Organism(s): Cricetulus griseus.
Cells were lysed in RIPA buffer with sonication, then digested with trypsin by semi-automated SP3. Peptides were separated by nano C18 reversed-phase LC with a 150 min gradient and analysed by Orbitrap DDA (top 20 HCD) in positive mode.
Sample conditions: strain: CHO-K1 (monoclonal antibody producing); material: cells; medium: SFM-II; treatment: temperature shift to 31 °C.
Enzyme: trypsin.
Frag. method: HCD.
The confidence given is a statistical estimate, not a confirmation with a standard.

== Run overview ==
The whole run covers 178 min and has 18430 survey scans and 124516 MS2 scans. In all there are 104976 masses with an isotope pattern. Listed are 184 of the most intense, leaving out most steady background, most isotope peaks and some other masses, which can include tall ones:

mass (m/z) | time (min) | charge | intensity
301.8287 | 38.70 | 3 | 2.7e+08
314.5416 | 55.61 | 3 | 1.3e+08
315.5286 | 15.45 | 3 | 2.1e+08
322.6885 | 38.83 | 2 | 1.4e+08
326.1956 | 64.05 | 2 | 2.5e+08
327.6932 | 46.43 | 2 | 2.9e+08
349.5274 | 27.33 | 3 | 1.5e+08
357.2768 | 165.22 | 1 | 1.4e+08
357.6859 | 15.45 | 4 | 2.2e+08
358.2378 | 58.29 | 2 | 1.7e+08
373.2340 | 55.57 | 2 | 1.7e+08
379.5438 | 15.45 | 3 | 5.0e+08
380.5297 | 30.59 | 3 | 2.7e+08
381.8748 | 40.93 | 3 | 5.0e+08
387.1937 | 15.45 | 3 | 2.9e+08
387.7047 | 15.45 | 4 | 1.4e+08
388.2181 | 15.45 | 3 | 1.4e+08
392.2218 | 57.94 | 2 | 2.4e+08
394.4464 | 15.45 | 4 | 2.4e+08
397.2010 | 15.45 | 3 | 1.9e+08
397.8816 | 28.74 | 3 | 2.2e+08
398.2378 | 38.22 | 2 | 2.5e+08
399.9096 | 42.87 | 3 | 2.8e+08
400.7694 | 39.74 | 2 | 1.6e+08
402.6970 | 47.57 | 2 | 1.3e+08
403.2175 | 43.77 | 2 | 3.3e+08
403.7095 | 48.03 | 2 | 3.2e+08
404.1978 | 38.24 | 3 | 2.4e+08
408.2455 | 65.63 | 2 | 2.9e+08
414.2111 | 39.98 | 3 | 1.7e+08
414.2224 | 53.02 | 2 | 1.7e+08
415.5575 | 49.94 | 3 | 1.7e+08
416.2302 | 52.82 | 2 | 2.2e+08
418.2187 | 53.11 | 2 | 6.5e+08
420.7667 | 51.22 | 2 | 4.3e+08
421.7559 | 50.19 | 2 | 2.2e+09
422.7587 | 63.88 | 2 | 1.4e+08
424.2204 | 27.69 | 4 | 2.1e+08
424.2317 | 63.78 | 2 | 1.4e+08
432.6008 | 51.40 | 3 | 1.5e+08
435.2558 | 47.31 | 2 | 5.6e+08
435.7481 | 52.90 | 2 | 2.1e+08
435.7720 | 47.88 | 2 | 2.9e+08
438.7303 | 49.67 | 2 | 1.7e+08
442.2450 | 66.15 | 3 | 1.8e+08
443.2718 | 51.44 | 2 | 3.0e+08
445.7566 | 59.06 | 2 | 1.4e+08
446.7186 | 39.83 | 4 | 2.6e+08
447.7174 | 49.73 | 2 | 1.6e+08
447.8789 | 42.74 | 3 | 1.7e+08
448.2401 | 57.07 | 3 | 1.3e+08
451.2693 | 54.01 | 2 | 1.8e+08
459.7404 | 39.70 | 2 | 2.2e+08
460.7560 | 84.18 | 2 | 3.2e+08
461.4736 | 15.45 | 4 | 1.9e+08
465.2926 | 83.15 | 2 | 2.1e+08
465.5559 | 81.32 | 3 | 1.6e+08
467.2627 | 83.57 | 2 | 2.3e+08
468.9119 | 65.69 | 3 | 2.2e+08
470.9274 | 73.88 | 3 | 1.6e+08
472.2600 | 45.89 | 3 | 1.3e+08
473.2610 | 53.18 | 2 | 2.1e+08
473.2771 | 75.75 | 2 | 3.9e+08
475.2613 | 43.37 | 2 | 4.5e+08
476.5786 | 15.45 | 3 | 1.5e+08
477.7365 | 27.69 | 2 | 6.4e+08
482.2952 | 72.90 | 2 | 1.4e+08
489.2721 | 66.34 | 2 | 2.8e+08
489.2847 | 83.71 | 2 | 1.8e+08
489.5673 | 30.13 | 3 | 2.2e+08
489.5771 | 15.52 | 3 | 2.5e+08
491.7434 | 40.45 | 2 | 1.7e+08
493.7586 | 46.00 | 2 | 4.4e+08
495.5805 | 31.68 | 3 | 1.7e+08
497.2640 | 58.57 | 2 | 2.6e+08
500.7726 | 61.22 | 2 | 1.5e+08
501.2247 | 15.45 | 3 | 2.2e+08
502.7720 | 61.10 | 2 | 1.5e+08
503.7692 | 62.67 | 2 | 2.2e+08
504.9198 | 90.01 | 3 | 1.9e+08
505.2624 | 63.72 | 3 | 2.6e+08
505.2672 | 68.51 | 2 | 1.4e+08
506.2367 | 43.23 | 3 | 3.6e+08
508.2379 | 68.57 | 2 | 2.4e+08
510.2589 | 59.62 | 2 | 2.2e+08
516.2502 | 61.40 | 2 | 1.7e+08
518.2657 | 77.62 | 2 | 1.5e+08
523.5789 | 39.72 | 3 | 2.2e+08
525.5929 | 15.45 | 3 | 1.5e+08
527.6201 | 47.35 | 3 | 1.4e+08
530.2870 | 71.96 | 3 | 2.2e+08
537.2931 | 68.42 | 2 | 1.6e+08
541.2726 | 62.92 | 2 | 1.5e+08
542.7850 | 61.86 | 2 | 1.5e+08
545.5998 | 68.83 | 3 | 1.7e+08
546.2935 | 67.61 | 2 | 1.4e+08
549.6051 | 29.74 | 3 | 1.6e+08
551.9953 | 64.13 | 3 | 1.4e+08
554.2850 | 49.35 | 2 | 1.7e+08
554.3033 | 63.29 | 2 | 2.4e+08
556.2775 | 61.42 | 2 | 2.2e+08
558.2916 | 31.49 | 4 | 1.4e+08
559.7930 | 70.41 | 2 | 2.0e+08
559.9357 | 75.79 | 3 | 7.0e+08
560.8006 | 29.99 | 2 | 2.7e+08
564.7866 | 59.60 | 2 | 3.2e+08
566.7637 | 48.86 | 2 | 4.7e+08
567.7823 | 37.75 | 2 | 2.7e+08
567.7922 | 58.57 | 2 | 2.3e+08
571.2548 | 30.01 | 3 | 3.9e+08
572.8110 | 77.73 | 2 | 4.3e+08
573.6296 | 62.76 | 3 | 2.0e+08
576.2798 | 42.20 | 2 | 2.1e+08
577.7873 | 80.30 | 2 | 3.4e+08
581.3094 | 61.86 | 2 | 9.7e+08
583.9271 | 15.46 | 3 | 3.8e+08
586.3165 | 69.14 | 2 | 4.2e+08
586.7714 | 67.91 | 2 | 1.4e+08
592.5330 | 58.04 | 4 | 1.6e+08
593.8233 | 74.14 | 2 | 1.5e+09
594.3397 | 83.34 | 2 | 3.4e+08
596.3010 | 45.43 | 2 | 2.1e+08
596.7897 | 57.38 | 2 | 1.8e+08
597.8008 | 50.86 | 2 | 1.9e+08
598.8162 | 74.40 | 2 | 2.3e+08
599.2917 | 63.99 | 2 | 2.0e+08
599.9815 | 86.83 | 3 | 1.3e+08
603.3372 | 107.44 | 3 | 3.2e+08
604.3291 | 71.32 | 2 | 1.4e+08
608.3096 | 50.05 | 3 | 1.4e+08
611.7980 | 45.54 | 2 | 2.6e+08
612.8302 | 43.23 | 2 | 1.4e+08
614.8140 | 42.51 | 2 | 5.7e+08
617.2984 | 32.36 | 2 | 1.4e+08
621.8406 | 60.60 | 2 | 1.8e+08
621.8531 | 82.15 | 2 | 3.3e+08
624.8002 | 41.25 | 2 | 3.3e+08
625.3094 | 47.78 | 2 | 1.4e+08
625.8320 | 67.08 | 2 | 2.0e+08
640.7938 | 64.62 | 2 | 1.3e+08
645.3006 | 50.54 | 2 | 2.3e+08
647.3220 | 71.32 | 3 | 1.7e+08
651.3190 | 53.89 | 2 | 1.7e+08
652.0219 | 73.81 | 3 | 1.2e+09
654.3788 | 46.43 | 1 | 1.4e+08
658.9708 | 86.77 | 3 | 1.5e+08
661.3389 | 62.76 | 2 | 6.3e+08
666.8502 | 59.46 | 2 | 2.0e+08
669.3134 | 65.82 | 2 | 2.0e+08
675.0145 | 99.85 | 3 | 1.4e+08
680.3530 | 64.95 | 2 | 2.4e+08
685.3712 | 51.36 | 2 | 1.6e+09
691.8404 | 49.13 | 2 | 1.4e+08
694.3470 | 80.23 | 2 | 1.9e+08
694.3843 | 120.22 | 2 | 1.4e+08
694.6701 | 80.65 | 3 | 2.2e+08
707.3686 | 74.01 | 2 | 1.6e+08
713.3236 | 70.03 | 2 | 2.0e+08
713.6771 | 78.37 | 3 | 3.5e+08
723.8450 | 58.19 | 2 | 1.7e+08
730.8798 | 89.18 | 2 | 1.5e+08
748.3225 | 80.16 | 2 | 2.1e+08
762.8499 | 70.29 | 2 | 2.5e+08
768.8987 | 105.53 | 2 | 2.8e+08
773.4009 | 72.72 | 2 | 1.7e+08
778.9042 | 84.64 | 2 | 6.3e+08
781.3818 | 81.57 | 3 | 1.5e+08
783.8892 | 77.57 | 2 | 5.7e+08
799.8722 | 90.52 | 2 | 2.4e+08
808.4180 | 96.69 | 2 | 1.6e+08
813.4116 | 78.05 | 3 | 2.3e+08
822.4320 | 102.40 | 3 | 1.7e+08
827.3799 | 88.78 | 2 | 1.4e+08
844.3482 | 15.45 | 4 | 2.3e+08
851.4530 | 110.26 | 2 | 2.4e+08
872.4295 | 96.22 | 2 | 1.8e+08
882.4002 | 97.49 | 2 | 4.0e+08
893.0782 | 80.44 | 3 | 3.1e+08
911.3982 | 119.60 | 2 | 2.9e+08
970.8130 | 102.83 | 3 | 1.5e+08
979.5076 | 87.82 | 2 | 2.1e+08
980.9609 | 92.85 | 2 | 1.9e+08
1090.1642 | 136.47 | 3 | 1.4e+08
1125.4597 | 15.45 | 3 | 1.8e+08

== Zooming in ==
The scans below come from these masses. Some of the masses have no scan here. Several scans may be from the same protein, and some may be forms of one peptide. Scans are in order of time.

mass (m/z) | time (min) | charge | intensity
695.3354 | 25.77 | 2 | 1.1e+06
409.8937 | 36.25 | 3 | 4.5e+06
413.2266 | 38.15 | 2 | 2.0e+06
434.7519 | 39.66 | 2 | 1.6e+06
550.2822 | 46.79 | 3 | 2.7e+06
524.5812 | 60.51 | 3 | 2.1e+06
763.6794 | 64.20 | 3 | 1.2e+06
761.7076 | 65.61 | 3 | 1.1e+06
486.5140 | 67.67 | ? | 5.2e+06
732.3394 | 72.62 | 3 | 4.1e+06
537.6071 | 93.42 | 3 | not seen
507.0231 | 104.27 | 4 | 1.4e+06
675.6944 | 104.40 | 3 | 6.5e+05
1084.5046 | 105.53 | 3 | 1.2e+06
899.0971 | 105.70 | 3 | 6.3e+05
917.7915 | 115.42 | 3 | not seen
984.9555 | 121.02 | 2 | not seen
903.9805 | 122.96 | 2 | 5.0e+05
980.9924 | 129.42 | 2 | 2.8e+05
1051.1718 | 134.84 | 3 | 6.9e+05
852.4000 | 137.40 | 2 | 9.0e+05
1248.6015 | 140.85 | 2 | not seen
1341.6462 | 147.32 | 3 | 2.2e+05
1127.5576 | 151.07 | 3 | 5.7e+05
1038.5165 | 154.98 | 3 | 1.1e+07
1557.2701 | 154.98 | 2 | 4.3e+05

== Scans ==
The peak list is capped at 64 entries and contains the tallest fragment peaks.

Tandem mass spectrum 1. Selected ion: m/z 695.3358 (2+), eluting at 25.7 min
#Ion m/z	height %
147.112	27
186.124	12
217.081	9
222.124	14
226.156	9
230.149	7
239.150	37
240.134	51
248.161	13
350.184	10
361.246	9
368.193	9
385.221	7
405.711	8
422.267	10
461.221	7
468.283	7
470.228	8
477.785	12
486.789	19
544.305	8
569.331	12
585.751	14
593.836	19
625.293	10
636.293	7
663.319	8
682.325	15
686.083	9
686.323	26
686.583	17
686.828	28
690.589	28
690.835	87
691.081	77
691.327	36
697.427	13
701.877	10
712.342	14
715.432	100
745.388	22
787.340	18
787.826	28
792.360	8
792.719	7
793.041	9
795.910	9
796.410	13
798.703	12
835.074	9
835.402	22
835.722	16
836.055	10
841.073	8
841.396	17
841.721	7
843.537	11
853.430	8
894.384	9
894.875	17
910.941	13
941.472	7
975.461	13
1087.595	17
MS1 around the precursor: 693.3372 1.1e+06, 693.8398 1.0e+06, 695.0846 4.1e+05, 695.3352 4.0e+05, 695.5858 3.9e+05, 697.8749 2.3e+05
Rank 1: no confident match

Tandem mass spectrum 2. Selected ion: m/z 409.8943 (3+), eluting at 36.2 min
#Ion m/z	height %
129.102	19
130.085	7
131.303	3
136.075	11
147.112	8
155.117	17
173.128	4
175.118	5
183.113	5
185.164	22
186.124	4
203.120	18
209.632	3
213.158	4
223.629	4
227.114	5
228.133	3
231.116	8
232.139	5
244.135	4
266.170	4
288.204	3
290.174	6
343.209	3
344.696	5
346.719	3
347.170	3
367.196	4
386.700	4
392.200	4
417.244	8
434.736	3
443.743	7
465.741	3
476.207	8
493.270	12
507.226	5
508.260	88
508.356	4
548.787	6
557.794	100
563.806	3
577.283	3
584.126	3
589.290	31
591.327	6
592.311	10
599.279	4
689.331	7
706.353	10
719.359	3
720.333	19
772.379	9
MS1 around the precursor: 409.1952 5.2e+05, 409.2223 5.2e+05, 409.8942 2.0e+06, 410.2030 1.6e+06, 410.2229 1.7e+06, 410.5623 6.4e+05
Rank 1: no confident match

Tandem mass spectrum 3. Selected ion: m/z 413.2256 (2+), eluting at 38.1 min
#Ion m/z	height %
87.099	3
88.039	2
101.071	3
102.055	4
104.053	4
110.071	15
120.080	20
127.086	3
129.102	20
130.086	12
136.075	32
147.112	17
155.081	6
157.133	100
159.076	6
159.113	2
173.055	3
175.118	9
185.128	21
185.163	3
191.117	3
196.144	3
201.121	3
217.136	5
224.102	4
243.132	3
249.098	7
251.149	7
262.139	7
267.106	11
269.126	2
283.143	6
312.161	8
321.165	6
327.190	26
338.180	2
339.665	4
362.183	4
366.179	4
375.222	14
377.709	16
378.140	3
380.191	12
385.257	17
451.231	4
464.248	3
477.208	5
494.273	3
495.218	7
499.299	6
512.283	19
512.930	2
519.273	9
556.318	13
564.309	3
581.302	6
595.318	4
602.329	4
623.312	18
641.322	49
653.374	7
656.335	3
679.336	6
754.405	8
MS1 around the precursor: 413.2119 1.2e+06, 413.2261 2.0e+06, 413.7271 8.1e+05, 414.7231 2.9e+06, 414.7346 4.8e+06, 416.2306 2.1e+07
Rank 1: AIEHLDK
ID confidence: almost certain
Protein: T-complex protein 1 subunit epsilon (Cct5, G3H7K5)
Fragment annotation: y1 +K at 147.112 | y2 +D at 262.139 | y3 +L at 375.222 | y4 +H at 512.283 | y5 +E at 641.322 | y5²⁺ at 321.165 | y6 +I at 754.405 | y6²⁺ at 377.709 | b2 +AI at 185.128 | b4 +EH at 451.231 | b5 +L at 564.309 | b6 +D at 679.336 | y1-H2O at 129.102 | y1-NH3 at 130.086 | y4-H2O at 494.273 | y5-H2O at 623.312 | y5-H2O²⁺ at 312.161 | a2 at 157.133 | internal-IE at 243.132 | internal-EH-H2O at 249.098 | internal-HL at 251.149 | internal-EH at 267.106 | internal-IEH-H2O at 362.183 | internal-HLD at 366.179 | internal-IEH at 380.191 | internal-EHLD at 495.218 | imm D at 88.039 | imm E at 102.055 | imm H at 110.071

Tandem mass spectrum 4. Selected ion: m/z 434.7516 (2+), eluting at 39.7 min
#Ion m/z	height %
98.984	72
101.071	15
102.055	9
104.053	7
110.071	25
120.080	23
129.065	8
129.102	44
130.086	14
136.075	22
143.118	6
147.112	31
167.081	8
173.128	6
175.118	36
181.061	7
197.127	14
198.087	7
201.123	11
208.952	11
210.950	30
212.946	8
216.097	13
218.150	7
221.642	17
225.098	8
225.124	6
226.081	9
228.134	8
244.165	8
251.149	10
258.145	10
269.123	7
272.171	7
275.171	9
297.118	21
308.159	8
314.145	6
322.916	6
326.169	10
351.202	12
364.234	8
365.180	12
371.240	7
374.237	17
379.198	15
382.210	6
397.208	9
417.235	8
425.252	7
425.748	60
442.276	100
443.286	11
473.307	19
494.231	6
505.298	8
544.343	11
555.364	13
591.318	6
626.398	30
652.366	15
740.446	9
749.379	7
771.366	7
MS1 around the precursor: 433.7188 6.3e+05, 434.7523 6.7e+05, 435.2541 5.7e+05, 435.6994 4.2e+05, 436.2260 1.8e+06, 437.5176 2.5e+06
Rank 1: QNALPAVR
ID confidence: almost certain
Protein: T-complex protein 1 subunit epsilon (Cct5, G3H7K5)
Fragment annotation: y1 +R at 175.118 | y4 +PAV at 442.276 | y4²⁺ at 221.642 | y5 +L at 555.364 | y6 +A at 626.398 | y7 +N at 740.446 | b3 +QNA at 314.145 | y4-NH3 at 425.252 | b2-H2O at 225.098 | b2-NH3 at 226.081 | b3-NH3 at 297.118 | a1 at 101.071 | precursor-H2O²⁺ at 425.748

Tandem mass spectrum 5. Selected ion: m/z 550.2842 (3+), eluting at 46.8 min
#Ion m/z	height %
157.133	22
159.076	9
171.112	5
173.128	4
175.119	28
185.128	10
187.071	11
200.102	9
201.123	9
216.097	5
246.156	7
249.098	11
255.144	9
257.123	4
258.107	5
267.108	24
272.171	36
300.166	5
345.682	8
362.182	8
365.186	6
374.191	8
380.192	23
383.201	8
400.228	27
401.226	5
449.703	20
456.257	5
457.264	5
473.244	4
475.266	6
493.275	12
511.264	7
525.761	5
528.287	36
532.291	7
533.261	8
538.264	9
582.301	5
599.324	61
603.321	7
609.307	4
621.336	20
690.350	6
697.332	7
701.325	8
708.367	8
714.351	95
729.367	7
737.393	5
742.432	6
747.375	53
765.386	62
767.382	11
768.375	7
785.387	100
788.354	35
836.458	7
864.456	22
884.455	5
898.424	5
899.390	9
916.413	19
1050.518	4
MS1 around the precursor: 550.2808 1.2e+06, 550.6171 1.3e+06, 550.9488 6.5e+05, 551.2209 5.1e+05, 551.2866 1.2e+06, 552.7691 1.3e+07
Rank 1: EHILGASGVADAQQPR
ID confidence: almost certain
Protein: Nidogen-1 (LOC100766031, A0A8C2LYQ4)
Fragment annotation: y1 +R at 175.119 | y2 +P at 272.171 | y3 +Q at 400.228 | y4 +Q at 528.287 | y5 +A at 599.324 | y5²⁺ at 300.166 | y6 +D at 714.351 | y7 +A at 785.387 | y8 +V at 884.455 | b2 +EH at 267.108 | b3 +I at 380.192 | b4 +L at 493.275 | b6 +GA at 621.336 | b7 +S at 708.367 | b8 +G at 765.386 | b8²⁺ at 383.201 | b9 +V at 864.456 | b11 +AD at 1050.518 | b11²⁺ at 525.761 | y2-NH3 at 255.144 | y4-NH3 at 511.264 | y5-NH3 at 582.301 | y7-H2O at 767.382 | b2-H2O at 249.098 | b3-H2O at 362.182 | b4-H2O at 475.266 | b5-H2O at 532.291 | b6-H2O at 603.321 | b7-H2O at 690.350 | b7-H2O²⁺ at 345.682 | b8-H2O at 747.375 | b8-H2O²⁺ at 374.191 | a8 at 737.393 | a9 at 836.458 | internal-AS at 159.076 | internal-LG at 171.112 | internal-AD at 187.071 | internal-AQ at 200.102 | internal-GAS at 216.097 | internal-QQ at 257.123 | internal-ADA at 258.107
Probable second peptide in the scan: ALQSYYEAR (2+, m/z 550.77): b2 at 185.128 | y2 at 246.156 | y4 at 538.264 | y5 at 701.325 | y6 at 788.354 | y7 at 916.413

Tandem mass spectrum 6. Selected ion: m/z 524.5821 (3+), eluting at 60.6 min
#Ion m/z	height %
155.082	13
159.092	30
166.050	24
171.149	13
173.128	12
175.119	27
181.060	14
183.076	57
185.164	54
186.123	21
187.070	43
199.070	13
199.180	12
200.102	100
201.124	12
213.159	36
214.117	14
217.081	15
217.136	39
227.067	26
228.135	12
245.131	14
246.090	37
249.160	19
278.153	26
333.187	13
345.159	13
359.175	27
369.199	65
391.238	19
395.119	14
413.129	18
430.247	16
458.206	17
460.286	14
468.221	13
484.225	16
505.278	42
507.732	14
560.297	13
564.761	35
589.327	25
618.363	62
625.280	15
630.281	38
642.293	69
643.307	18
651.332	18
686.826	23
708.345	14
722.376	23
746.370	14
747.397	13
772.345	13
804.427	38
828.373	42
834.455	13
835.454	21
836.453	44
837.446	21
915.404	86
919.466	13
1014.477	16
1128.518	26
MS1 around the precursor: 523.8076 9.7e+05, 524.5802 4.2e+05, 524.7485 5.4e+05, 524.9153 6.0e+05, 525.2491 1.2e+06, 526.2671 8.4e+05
Rank 1: unknown

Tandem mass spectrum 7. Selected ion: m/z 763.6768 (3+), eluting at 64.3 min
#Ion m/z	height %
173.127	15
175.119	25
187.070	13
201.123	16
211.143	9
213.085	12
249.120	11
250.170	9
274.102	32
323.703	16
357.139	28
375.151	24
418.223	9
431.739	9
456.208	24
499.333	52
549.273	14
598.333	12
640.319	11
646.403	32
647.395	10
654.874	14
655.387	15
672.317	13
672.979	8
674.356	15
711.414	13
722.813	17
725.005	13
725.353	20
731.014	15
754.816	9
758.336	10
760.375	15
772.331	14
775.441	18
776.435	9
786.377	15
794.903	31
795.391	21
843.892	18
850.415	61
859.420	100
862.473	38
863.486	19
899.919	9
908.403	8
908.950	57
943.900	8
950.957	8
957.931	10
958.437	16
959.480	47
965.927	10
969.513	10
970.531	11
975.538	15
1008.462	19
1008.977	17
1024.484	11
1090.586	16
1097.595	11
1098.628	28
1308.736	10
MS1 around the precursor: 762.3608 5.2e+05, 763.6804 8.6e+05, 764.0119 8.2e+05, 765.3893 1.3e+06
Rank 1: SGETVES[+79.9663]GDEKDLSEFPVKR
ID confidence: almost certain
Protein: Lariat debranching enzyme (Dbr1, A0A9J7JNW7)
Fragment annotation: y1 +R at 175.119 | y4 +PVK at 499.333 | y4²⁺ at 250.170 | y5 +F at 646.403 | y5²⁺ at 323.703 | y6 +E at 775.441 | y7 +S at 862.473 | y7²⁺ at 431.739 | y8 +L at 975.538 | y9 +D at 1090.586 | y11²⁺ +EK at 674.356 | y13²⁺ +GD at 760.375 | y14²⁺ +S[+79.9663] at 843.892 | y15²⁺ +E at 908.403 | y16²⁺ +V at 957.931 | y17²⁺ +T at 1008.462 | b3 +SGE at 274.102 | b4 +T at 375.151 | y14-H3PO4²⁺ at 794.903 | y15-H3PO4²⁺ at 859.420 | y16-H3PO4²⁺ at 908.950 | y17-H3PO4²⁺ at 959.480 | b4-H2O at 357.139 | b5-H2O at 456.208 | b19-H3PO4²⁺ at 1008.977 | precursor-H3PO4³⁺ at 731.014 | internal-TV-CO at 173.127 | internal-GE at 187.070 | internal-TV at 201.123 | y16²⁺ iso1 at 958.437

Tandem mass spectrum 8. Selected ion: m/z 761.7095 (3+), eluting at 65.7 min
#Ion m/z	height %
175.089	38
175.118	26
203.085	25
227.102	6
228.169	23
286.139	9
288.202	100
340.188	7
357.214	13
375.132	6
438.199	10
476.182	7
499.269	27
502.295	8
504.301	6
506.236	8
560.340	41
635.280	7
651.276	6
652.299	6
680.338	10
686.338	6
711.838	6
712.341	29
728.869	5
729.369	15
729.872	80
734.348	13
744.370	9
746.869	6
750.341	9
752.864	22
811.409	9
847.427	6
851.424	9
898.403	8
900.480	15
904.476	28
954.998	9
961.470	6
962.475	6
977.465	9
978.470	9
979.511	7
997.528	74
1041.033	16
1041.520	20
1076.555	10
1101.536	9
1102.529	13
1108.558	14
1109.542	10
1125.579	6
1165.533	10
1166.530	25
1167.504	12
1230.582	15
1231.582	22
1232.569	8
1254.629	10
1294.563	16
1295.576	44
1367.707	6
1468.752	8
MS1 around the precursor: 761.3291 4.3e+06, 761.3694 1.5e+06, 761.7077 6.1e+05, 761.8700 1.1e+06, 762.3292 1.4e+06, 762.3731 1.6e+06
Rank 1: MAGDTPELTLEQPPQDPSTKK
ID confidence: almost certain
Protein: Apoptosis regulator BAX (Bax, A1E3K3)
Fragment annotation: y5 at 560.340 | y8 +PQD at 900.480 | y9 +P at 997.528 | y9²⁺ at 499.269 | y10 +Q at 1125.579 | y11 +E at 1254.629 | y12 +L at 1367.707 | y13 +T at 1468.752 | y16²⁺ +PEL at 904.476 | y17²⁺ +T at 954.998 | y19²⁺ +GD at 1041.033 | y20²⁺ +A at 1076.555 | b2 +MA at 203.085 | b4 +GD at 375.132 | b5 +T at 476.182 | y9-H2O at 979.511 | y10-NH3 at 1108.558 | y15-NH3²⁺ at 847.427 | b9-H2O at 898.403 | a2 at 175.089 | internal-PST at 286.139 | internal-PEL at 340.188 | internal-PPQD at 438.199
Probable second peptide in the scan: VKEGMNIVEAM[+15.9949]ER (2+, m/z 761.37): y1 at 175.118 | b2 at 228.169 | b3 at 357.214 | y5 at 651.276 | y6 at 750.341 | y8 at 977.465 | y10 at 1165.533

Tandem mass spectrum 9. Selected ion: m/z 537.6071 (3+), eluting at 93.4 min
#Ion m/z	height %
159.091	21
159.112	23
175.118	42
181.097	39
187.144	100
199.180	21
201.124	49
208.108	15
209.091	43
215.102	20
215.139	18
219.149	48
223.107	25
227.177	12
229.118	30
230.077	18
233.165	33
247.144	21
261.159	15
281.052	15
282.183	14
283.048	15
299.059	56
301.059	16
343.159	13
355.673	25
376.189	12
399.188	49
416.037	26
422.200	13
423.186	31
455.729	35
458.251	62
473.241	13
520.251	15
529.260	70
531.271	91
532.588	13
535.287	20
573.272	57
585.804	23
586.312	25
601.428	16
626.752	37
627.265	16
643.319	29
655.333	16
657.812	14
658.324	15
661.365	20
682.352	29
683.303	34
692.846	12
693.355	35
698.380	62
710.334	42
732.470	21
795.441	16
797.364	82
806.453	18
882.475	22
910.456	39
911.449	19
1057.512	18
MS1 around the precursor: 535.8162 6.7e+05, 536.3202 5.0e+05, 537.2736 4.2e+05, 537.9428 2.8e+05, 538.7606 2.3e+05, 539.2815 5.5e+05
Rank 1: QPVDIFLSHDWPR picked at isotope +1
ID confidence: almost certain
Protein: Lariat debranching enzyme (Dbr1, A0A9J7JNW7)
Fragment annotation: y1 +R at 175.118 | y3 +WP at 458.251 | y4 +D at 573.272 | y5 +H at 710.334 | y5²⁺ at 355.673 | y6 +S at 797.364 | y6²⁺ at 399.188 | y7 +L at 910.456 | y7²⁺ at 455.729 | y8 +F at 1057.512 | y8²⁺ at 529.260 | y9²⁺ +I at 585.804 | y10²⁺ +D at 643.319 | y11²⁺ +V at 692.846 | y8-H2O²⁺ at 520.251 | b2-H2O at 208.108 | b2-NH3 at 209.091 | b4-H2O at 422.200 | b4-NH3 at 423.186 | b5-H2O at 535.287 | b6-H2O at 682.352 | b7-H2O at 795.441 | b8-H2O at 882.475 | precursor-H2O³⁺ at 531.271 | internal-LS at 201.124 | internal-VD at 215.102 | internal-DI at 229.118 | internal-IF-CO at 233.165 | internal-IF at 261.159 | imm W at 159.091 | y9²⁺ iso1 at 586.312

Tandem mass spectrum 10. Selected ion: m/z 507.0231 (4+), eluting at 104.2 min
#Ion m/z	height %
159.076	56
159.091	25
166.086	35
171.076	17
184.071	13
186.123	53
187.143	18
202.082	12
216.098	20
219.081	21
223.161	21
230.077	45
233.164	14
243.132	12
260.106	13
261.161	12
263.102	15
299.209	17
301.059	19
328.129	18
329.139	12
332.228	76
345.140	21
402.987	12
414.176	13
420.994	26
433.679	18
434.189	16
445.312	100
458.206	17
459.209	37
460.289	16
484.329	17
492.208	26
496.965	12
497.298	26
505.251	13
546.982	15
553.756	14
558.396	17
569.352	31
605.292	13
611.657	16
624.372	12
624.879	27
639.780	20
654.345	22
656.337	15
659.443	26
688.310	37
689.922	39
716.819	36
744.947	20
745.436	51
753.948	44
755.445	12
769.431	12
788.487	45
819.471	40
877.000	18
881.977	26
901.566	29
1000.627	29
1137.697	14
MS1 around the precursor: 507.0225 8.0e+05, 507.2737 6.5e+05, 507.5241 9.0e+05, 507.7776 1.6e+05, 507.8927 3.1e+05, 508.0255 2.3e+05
Rank 1: GTNDMQLQHVIETLIGKK
ID confidence: almost certain
Protein: T-complex protein 1 subunit epsilon (Cct5, G3H7K5)
Fragment annotation: y3 +GKK at 332.228 | y4 +I at 445.312 | y4²⁺ at 223.161 | y5 +L at 558.396 | y6 +T at 659.443 | y7 +E at 788.487 | y8 +I at 901.566 | y9 +V at 1000.627 | y10 +H at 1137.697 | y10²⁺ at 569.352 | y12²⁺ +LQ at 689.922 | y12³⁺ at 460.289 | y13²⁺ +Q at 753.948 | y14²⁺ +M at 819.471 | b2 +GT at 159.076 | y11-H2O²⁺ at 624.372 | y13-H2O²⁺ at 744.947 | y13-NH3²⁺ at 745.436 | b10-H2O²⁺ at 553.756 | internal-GK at 186.123 | internal-ND-CO at 202.082 | internal-TN at 216.098 | internal-ND at 230.077 | internal-IE at 243.132 | internal-MQ at 260.106 | internal-IGK at 299.209

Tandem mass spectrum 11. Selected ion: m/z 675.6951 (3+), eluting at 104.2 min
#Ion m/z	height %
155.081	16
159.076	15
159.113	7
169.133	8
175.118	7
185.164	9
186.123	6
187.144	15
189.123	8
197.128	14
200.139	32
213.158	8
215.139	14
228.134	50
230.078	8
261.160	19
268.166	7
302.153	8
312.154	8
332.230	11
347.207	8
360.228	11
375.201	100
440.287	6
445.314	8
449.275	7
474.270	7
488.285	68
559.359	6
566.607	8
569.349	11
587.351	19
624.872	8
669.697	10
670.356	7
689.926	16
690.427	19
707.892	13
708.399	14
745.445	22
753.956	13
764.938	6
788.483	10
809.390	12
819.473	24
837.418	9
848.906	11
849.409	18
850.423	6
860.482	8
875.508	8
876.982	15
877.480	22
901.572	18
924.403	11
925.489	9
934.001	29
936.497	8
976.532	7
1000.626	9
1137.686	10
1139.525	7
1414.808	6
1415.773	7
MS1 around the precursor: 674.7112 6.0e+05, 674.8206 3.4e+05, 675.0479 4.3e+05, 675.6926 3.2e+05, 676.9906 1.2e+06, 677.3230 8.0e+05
The same neutral mass as scan 10, in a different charge state and at about the same time. The peaks in common include that scan's y7, y8, y9, y10, y10²⁺, y12²⁺, y13²⁺ and y14²⁺.
Rank 1: GTNDMQLQHVIETLIGKK
ID confidence: almost certain
Protein: T-complex protein 1 subunit epsilon (Cct5, G3H7K5)
Fragment annotation: y3 +GKK at 332.230 | y4 +I at 445.314 | y7 +ETL at 788.483 | y8 +I at 901.572 | y9 +V at 1000.626 | y10 +H at 1137.686 | y10²⁺ at 569.349 | y12²⁺ +LQ at 689.926 | y13²⁺ +Q at 753.956 | y14²⁺ +M at 819.473 | y15²⁺ +D at 876.982 | y16²⁺ +N at 934.001 | b2 +GT at 159.076 | y11-NH3²⁺ at 624.872 | y13-NH3²⁺ at 745.445 | y16-NH3²⁺ at 925.489 | precursor-H2O³⁺ at 669.697 | y12²⁺ iso1 at 690.427 | y15²⁺ iso1 at 877.480

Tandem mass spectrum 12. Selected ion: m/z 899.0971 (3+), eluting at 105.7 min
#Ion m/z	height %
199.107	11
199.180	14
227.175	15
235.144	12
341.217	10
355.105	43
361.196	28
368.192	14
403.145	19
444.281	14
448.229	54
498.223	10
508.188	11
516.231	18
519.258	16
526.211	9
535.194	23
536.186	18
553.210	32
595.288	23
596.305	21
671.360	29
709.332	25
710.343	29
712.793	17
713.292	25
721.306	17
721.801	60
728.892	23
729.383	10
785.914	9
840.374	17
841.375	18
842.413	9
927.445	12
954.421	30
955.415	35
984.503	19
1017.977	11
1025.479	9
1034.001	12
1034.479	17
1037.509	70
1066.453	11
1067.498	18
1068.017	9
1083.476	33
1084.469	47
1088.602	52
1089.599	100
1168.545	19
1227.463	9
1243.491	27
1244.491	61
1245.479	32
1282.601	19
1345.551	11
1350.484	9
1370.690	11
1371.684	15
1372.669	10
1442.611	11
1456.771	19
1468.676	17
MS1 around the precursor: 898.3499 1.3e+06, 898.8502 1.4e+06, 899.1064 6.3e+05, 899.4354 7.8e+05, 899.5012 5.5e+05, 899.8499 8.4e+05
Rank 1: ATDDLINVTGNLWNMPENNGLHTR
ID confidence: highly likely
Protein: Lariat debranching enzyme (Dbr1, A0A9J7JNW7)
Fragment annotation: y9 at 1037.509 | y9²⁺ at 519.258 | y10 +M at 1168.545 | y11 +N at 1282.601 | y12 +W at 1468.676 | y16²⁺ at 927.445 | y18²⁺ +NV at 1034.001 | b4 at 403.145 | b5 +L at 516.231 | b8 +INV at 842.413 | y18-NH3²⁺ at 1025.479 | b5-H2O at 498.223

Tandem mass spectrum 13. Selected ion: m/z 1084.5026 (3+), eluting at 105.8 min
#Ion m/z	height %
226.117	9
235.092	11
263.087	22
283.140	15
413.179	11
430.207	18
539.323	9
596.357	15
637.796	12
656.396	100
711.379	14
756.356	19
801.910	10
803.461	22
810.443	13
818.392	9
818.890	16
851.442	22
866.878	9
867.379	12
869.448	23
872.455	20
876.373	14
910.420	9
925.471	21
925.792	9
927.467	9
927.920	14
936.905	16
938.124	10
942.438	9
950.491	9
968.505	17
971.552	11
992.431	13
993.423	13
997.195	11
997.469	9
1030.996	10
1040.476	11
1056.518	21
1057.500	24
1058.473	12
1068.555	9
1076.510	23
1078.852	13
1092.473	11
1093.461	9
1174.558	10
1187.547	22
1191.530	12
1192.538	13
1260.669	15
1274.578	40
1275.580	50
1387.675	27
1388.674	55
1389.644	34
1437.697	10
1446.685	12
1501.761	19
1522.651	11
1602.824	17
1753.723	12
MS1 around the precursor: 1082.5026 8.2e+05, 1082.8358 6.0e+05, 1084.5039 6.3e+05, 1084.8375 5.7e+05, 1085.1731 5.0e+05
Rank 1: MMVDKDGDVTVTN[+0.9840]DGATILSMMDVDHQIAK
ID confidence: more likely than not
Lower-ranked matches: MMVDKDGDVTVTNDGATILSMMDVDHQIAK picked at isotope +1 - less likely
Protein: T-complex protein 1 subunit epsilon (Cct5, G3H7K5), if the peptide is right
Fragment annotation for the first candidate: y5 at 596.357 | y6 +D at 711.379 | y7 +V at 810.443 | y8 +D at 925.471 | y9 +M at 1056.518 | y10 +M at 1187.547 | y11 +S at 1274.578 | y11²⁺ at 637.796 | y12 +L at 1387.675 | y19²⁺ at 1030.996 | b2 +MM at 263.087 | b10 at 1092.473 | b11 +V at 1191.530 | b14 +TN[+0.9840]D at 1522.651 | b17²⁺ +GAT at 876.373 | b12-NH3 at 1275.580 | b17-H2O²⁺ at 867.379 | a2 at 235.092 | b11 iso1 at 1192.538

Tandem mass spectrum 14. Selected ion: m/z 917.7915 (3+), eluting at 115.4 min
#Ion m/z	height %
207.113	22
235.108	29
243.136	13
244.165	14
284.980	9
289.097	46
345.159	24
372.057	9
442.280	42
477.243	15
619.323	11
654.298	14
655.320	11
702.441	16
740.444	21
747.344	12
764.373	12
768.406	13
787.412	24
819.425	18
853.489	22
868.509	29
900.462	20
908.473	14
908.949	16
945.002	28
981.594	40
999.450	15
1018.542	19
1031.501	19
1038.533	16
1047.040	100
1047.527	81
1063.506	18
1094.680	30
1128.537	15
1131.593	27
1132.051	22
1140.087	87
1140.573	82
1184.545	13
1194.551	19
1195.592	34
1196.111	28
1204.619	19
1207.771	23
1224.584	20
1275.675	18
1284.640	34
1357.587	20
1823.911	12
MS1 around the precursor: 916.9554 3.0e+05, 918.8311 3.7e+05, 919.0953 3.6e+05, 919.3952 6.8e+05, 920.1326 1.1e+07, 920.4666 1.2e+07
Rank 1: AIC[+57.0215]QWGFDDEANHLLLQNALPAVR
ID confidence: almost certain
Protein: T-complex protein 1 subunit epsilon (Cct5, G3H7K5)
Fragment annotation: y4 at 442.280 | y7 +NAL at 740.444 | y8 +Q at 868.509 | y9 +L at 981.594 | y10 +L at 1094.680 | y11 +L at 1207.771 | y17²⁺ at 945.002 | y18²⁺ +F at 1018.542 | y19²⁺ +G at 1047.040 | y20²⁺ +W at 1140.087 | b3 +AIC[+57.0215] at 345.159 | b18²⁺ at 1063.506 | y19-NH3²⁺ at 1038.533 | y20-NH3²⁺ at 1131.593 | y21-NH3²⁺ at 1195.592

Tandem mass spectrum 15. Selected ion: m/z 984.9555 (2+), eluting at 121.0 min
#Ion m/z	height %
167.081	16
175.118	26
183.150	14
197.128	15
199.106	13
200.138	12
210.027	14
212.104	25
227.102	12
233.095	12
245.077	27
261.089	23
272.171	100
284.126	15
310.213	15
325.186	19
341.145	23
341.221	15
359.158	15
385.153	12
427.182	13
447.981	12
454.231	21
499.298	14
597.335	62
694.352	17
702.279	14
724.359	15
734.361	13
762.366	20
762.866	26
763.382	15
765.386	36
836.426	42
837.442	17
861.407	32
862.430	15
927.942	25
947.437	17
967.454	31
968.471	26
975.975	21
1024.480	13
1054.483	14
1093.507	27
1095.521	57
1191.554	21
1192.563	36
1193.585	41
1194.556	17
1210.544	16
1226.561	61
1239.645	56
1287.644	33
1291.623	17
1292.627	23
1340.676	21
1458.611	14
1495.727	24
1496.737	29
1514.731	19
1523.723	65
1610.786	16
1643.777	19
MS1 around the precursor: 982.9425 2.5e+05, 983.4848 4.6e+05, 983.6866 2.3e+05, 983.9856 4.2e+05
Rank 1: EDLSPSIMQMAAEYVQR picked at isotope +1
ID confidence: almost certain
Protein: Nidogen-1 (LOC100766031, A0A8C2LYQ4)
Fragment annotation: y1 +R at 175.118 | y5 at 694.352 | y6 +A at 765.386 | y7 +A at 836.426 | y8 +M at 967.454 | y9 +Q at 1095.521 | y10 +M at 1226.561 | y13 +PSI at 1523.723 | y13²⁺ at 762.366 | y14 +S at 1610.786 | y15²⁺ +L at 862.430 | b2 +ED at 245.077 | b4-H2O at 427.182 | b7-H2O at 724.359 | y13²⁺ iso1 at 762.866

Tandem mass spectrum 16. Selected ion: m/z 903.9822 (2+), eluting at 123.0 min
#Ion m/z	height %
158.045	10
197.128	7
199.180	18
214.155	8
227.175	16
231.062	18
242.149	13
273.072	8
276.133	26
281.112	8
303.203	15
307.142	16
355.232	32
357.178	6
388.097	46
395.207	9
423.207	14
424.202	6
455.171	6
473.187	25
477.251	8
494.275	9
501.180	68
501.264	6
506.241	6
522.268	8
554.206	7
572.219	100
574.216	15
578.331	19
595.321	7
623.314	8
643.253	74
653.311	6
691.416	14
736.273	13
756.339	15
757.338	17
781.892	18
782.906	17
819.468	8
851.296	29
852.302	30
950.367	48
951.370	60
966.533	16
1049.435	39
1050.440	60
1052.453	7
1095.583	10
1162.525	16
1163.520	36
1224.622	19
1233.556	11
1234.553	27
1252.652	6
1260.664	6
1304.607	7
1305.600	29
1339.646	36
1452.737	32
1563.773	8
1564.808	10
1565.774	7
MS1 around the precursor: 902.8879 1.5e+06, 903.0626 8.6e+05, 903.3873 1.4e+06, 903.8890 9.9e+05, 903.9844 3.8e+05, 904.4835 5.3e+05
Rank 1: LLQLDEEFQLFQGVK
ID confidence: almost certain
Protein: Putative tRNA (cytidine(32)/guanosine(34)-2'-O)-methyltransferase (FTSJ1, A0A061I111)
Fragment annotation: y3 +GVK at 303.203 | y5 +FQ at 578.331 | y6 +L at 691.416 | y7 +Q at 819.468 | y8 +F at 966.533 | y9 +E at 1095.583 | y10 +E at 1224.622 | y11 +D at 1339.646 | y12 +L at 1452.737 | b2 +LL at 227.175 | b3 +Q at 355.232 | y13-NH3 at 1563.773 | y13-H2O²⁺ at 781.892 | a2 at 199.180 | internal-QLD at 357.178

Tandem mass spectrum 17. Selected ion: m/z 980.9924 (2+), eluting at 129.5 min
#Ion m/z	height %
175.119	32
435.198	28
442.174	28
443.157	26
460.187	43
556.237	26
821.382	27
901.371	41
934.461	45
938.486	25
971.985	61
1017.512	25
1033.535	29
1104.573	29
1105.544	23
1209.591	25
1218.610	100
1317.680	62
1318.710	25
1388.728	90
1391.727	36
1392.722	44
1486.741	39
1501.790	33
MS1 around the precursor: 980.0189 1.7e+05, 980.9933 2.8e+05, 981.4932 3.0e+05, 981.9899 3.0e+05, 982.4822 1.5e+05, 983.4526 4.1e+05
Rank 1: QMAEIAVNAVLTVADMER
ID confidence: almost certain
Protein: T-complex protein 1 subunit epsilon (Cct5, G3H7K5)
Fragment annotation: y1 +R at 175.119 | y3 +ME at 435.198 | y7 at 821.382 | y8 +L at 934.461 | y9 +V at 1033.535 | y10 +A at 1104.573 | y11 +N at 1218.610 | y12 +V at 1317.680 | y13 +A at 1388.728 | y14 +I at 1501.790 | b4 at 460.187 | b4-H2O at 442.174 | b4-NH3 at 443.157 | b5-NH3 at 556.237 | precursor-H2O²⁺ at 971.985

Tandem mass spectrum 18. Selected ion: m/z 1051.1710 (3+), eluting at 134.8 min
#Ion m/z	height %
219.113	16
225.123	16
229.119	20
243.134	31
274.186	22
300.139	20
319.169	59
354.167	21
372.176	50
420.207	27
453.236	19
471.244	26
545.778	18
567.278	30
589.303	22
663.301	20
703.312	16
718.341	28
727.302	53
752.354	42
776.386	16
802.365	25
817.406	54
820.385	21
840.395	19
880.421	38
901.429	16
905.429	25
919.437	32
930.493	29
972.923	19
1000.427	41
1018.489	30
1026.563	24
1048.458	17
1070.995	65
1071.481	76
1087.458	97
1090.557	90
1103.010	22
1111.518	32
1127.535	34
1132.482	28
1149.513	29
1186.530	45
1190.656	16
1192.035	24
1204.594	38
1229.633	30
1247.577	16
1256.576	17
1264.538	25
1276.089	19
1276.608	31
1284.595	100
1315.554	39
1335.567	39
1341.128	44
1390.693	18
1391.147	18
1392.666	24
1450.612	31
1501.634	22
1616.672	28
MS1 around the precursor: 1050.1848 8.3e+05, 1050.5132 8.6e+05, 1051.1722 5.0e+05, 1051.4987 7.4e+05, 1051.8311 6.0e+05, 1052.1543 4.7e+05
Rank 1: AFADALEVIPMALSENSGMNPIQTM[+15.9949]TEVR
ID confidence: highly likely
Protein: T-complex protein 1 subunit epsilon (Cct5, G3H7K5)
Fragment annotation: y2 +VR at 274.186 | y6 at 752.354 | y7 +Q at 880.421 | y9 +PI at 1090.557 | y9²⁺ at 545.778 | y10 +N at 1204.594 | y12 +GM at 1392.666 | y20²⁺ at 1111.518 | b2 +AF at 219.113 | b6 at 589.303 | b7 +E at 718.341 | b8 +V at 817.406 | b9 +I at 930.493 | b12 +PMA at 1229.633 | y9-CH4SO at 1026.563 | y20-NH3²⁺ at 1103.010 | internal-PMA at 300.139

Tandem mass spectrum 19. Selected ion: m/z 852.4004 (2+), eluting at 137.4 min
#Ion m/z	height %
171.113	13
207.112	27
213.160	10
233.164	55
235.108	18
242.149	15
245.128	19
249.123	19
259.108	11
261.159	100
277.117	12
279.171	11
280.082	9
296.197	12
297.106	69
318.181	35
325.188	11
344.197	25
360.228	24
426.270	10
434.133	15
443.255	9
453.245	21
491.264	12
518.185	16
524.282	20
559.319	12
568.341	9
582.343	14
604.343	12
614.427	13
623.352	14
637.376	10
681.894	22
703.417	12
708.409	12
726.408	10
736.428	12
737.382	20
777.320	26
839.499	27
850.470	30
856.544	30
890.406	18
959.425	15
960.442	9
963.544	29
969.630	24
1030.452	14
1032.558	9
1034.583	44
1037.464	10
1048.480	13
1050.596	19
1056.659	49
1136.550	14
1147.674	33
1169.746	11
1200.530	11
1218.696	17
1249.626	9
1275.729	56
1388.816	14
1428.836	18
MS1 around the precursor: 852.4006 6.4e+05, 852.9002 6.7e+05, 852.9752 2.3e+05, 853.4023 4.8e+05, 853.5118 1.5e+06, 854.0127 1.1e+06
Rank 1: FIVPFVTC[+57.0215]GDLSAYD
ID confidence: almost certain
Protein: Putative tRNA (cytidine(32)/guanosine(34)-2'-O)-methyltransferase (FTSJ1, A0A061I111)
Fragment annotation: y2 +YD at 297.106 | b2 +FI at 261.159 | b3 +V at 360.228 | b5 +PF at 604.343 | b6 +V at 703.417 | b10 at 1136.550 | b11 +L at 1249.626 | a2 at 233.164 | internal-VPF at 344.197 | internal-TC[+57.0215]GD at 434.133

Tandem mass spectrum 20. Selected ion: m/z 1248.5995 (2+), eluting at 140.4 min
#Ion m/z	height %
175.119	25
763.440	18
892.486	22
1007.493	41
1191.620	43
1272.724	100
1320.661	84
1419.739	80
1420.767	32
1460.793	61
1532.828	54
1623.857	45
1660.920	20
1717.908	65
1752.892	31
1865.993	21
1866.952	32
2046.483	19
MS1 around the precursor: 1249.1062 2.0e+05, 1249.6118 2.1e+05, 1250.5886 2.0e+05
Rank 1: GADFDSWGQLVEAIDEYQILAR
ID confidence: highly likely
Protein: Axin interactor, dorsalization-associated protein (Aida, A0A3L7HI62)
Fragment annotation: y1 +R at 175.119 | y6 at 763.440 | y7 +E at 892.486 | y10 +AID at 1191.620 | y11 +E at 1320.661 | y12 +V at 1419.739 | y13 +L at 1532.828 | y14 +Q at 1660.920 | y15 +G at 1717.908

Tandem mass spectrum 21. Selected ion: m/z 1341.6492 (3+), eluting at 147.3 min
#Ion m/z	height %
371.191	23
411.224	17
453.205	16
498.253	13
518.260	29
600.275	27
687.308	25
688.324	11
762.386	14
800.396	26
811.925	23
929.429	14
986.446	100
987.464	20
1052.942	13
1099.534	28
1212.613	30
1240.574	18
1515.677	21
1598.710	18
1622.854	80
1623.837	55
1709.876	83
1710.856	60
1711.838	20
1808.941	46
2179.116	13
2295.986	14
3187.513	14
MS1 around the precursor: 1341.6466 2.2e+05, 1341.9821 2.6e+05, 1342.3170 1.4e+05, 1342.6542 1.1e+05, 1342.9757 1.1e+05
Rank 1: QELFPFGPGQGDLELEAGDDVVSPALELIGELSFYDR
ID confidence: highly likely
Protein: Nidogen-1 (LOC100766031, A0A8C2LYQ4)
Fragment annotation: y3 +YDR at 453.205 | y4 +F at 600.275 | y5 +S at 687.308 | y6 +L at 800.396 | y7 +E at 929.429 | y8 +G at 986.446 | y9 +I at 1099.534 | y10 +L at 1212.613 | y14 at 1622.854 | y14²⁺ at 811.925 | y15 +S at 1709.876 | y16 +V at 1808.941 | b3 +QEL at 371.191 | b4 +F at 518.260 | b6 +PF at 762.386 | y30-NH3 at 3187.513 | internal-PALE at 411.224

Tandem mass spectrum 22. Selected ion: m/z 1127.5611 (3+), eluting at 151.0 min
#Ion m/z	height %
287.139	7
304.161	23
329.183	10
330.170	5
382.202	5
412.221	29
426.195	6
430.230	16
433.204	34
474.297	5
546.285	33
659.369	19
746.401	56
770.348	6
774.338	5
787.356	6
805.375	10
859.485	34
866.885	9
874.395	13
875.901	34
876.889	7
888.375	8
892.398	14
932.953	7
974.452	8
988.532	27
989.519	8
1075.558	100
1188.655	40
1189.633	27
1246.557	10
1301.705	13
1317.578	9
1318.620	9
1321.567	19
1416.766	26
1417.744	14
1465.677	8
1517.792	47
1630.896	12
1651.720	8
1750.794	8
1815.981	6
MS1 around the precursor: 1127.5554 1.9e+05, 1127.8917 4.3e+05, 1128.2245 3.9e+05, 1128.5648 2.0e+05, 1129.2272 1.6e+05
Rank 1: VQTTPDYSPQEAFTNAITDLISELSLLEER
ID confidence: almost certain
Protein: DNA-directed RNA polymerase II subunit RPB11-a (LOC100766101, A0A061I9R5)
Fragment annotation: y2 +ER at 304.161 | y3 +E at 433.204 | y4 +L at 546.285 | y5 +L at 659.369 | y6 +S at 746.401 | y7 +L at 859.485 | y8 +E at 988.532 | y9 +S at 1075.558 | y10 +I at 1188.655 | y12 +DL at 1416.766 | y13 +T at 1517.792 | y14 +I at 1630.896 | y16 +NA at 1815.981 | b3 +VQT at 329.183 | b4 +T at 430.230 | b7 +PDY at 805.375 | b8 +S at 892.398 | b11 +PQE at 1246.557 | b12 +A at 1317.578 | b16 at 1750.794 | y2-NH3 at 287.139 | b4-H2O at 412.221 | b7-H2O at 787.356 | b8-H2O at 874.395 | internal-PQEA at 426.195

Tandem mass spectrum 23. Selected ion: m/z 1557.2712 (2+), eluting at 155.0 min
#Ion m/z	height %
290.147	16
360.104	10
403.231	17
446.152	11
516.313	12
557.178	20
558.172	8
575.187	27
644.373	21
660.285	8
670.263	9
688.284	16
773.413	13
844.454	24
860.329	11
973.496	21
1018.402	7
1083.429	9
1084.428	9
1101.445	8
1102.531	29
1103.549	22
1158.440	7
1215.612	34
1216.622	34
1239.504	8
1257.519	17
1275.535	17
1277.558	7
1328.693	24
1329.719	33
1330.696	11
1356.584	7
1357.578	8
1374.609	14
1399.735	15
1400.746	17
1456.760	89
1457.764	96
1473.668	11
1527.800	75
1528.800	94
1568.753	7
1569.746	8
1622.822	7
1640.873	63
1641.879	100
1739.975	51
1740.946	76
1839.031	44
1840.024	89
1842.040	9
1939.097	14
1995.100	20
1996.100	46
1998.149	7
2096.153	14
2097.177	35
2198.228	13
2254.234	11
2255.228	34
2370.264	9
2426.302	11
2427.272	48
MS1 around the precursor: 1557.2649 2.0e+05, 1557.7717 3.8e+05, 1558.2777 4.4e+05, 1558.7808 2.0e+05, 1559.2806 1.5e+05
Rank 1: SQDDEIGDGTTGVVVLAGALLEEAEQLLDR
ID confidence: almost certain
Protein: T-complex protein 1 subunit epsilon (Cct5, G3H7K5)
Fragment annotation: y2 +DR at 290.147 | y3 +L at 403.231 | y4 +L at 516.313 | y5 +Q at 644.373 | y6 +E at 773.413 | y7 +A at 844.454 | y8 +E at 973.496 | y9 +E at 1102.531 | y10 +L at 1215.612 | y11 +L at 1328.693 | y12 +A at 1399.735 | y13 +G at 1456.760 | y14 +A at 1527.800 | y15 +L at 1640.873 | y16 +V at 1739.975 | y17 +V at 1839.031 | y19 +GV at 1995.100 | y20 +T at 2096.153 | y22 +GT at 2254.234 | y24 +GD at 2426.302 | b4 at 446.152 | b5 +E at 575.187 | b6 +I at 688.284 | b8 +GD at 860.329 | b10 +GT at 1018.402 | b13 +TGV at 1275.535 | b14 +V at 1374.609 | b15 +V at 1473.668 | b5-H2O at 557.178 | b5-NH3 at 558.172 | b6-H2O at 670.263 | b11-H2O at 1101.445 | b12-H2O at 1158.440 | b13-H2O at 1257.519 | b14-H2O at 1356.584 | b14-NH3 at 1357.578 | b16-H2O at 1568.753 | b16-NH3 at 1569.746 | a6 at 660.285 | internal-DDE at 360.104 | y10 iso1 at 1216.622 | y12 iso1 at 1400.746 | y13 iso1 at 1457.764 | y14 iso1 at 1528.800 | y15 iso1 at 1641.879 | y17 iso1 at 1840.024 | y19 iso1 at 1996.100

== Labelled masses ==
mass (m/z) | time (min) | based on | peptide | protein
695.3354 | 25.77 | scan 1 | unknown | -
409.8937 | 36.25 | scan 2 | unknown | -
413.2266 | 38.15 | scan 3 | AIEHLDK | Cct5
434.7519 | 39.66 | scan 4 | QNALPAVR | Cct5
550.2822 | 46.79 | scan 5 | EHILGASGVADAQQPR | Nidogen-1 (A0A8C2LYQ4)
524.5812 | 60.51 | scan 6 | unknown | -
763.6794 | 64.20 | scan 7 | SGETVES[+79.9663]GDEKDLSEFPVKR | Dbr1
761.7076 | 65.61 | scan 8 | MAGDTPELTLEQPPQDPSTKK | Bax
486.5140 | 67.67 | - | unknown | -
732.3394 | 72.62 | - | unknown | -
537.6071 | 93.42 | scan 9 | QPVDIFLSHDWPR picked at isotope +1 | Dbr1
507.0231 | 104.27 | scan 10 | GTNDMQLQHVIETLIGKK | Cct5
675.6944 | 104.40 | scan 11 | GTNDMQLQHVIETLIGKK | Cct5
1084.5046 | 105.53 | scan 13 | MMVDKDGDVTVTN[+0.9840]DGATILSMMDVDHQIAK (uncertain) | Cct5, if the peptide is right
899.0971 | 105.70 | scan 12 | ATDDLINVTGNLWNMPENNGLHTR | Dbr1
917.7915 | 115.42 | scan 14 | AIC[+57.0215]QWGFDDEANHLLLQNALPAVR | Cct5
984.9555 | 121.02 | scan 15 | EDLSPSIMQMAAEYVQR picked at isotope +1 | Nidogen-1 (A0A8C2LYQ4)
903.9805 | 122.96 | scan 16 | LLQLDEEFQLFQGVK | FTSJ1
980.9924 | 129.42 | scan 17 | QMAEIAVNAVLTVADMER | Cct5
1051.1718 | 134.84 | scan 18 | AFADALEVIPMALSENSGMNPIQTM[+15.9949]TEVR | Cct5
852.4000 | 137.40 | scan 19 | FIVPFVTC[+57.0215]GDLSAYD | FTSJ1
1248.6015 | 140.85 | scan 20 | GADFDSWGQLVEAIDEYQILAR | Aida
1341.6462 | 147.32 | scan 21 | QELFPFGPGQGDLELEAGDDVVSPALELIGELSFYDR | Nidogen-1 (A0A8C2LYQ4)
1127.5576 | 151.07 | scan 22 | VQTTPDYSPQEAFTNAITDLISELSLLEER | DNA-directed RNA polymerase II subunit RPB11-a (A0A061I9R5)
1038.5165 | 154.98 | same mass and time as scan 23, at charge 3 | SQDDEIGDGTTGVVVLAGALLEEAEQLLDR | Cct5
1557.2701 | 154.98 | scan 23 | SQDDEIGDGTTGVVVLAGALLEEAEQLLDR | Cct5

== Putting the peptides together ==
- Scans 3, 4, 10, 11, 14, 17, 18 and 23: 7 peptides of T-complex protein 1 subunit epsilon (Cct5, G3H7K5). These scans cover residues 97-126, 144-150, 184-201, 300-323, 450-478 and 497-514 of its 541 residues. Scan 13 may belong here too.
- Scans 5, 15 and 21: 3 peptides of Nidogen-1 (LOC100766031, A0A8C2LYQ4). These scans cover residues 32-68, 124-140 and 853-868 of its 1246 residues.
- Scans 7, 9 and 12: 3 peptides of Lariat debranching enzyme (Dbr1, A0A9J7JNW7). These scans cover residues 166-178, 291-314 and 497-516 of its 546 residues.
- Scans 16 and 19: 2 peptides of Putative tRNA (cytidine(32)/guanosine(34)-2'-O)-methyltransferase (FTSJ1, A0A061I111). These scans cover residues 121-135 and 323-337 of its 422 residues.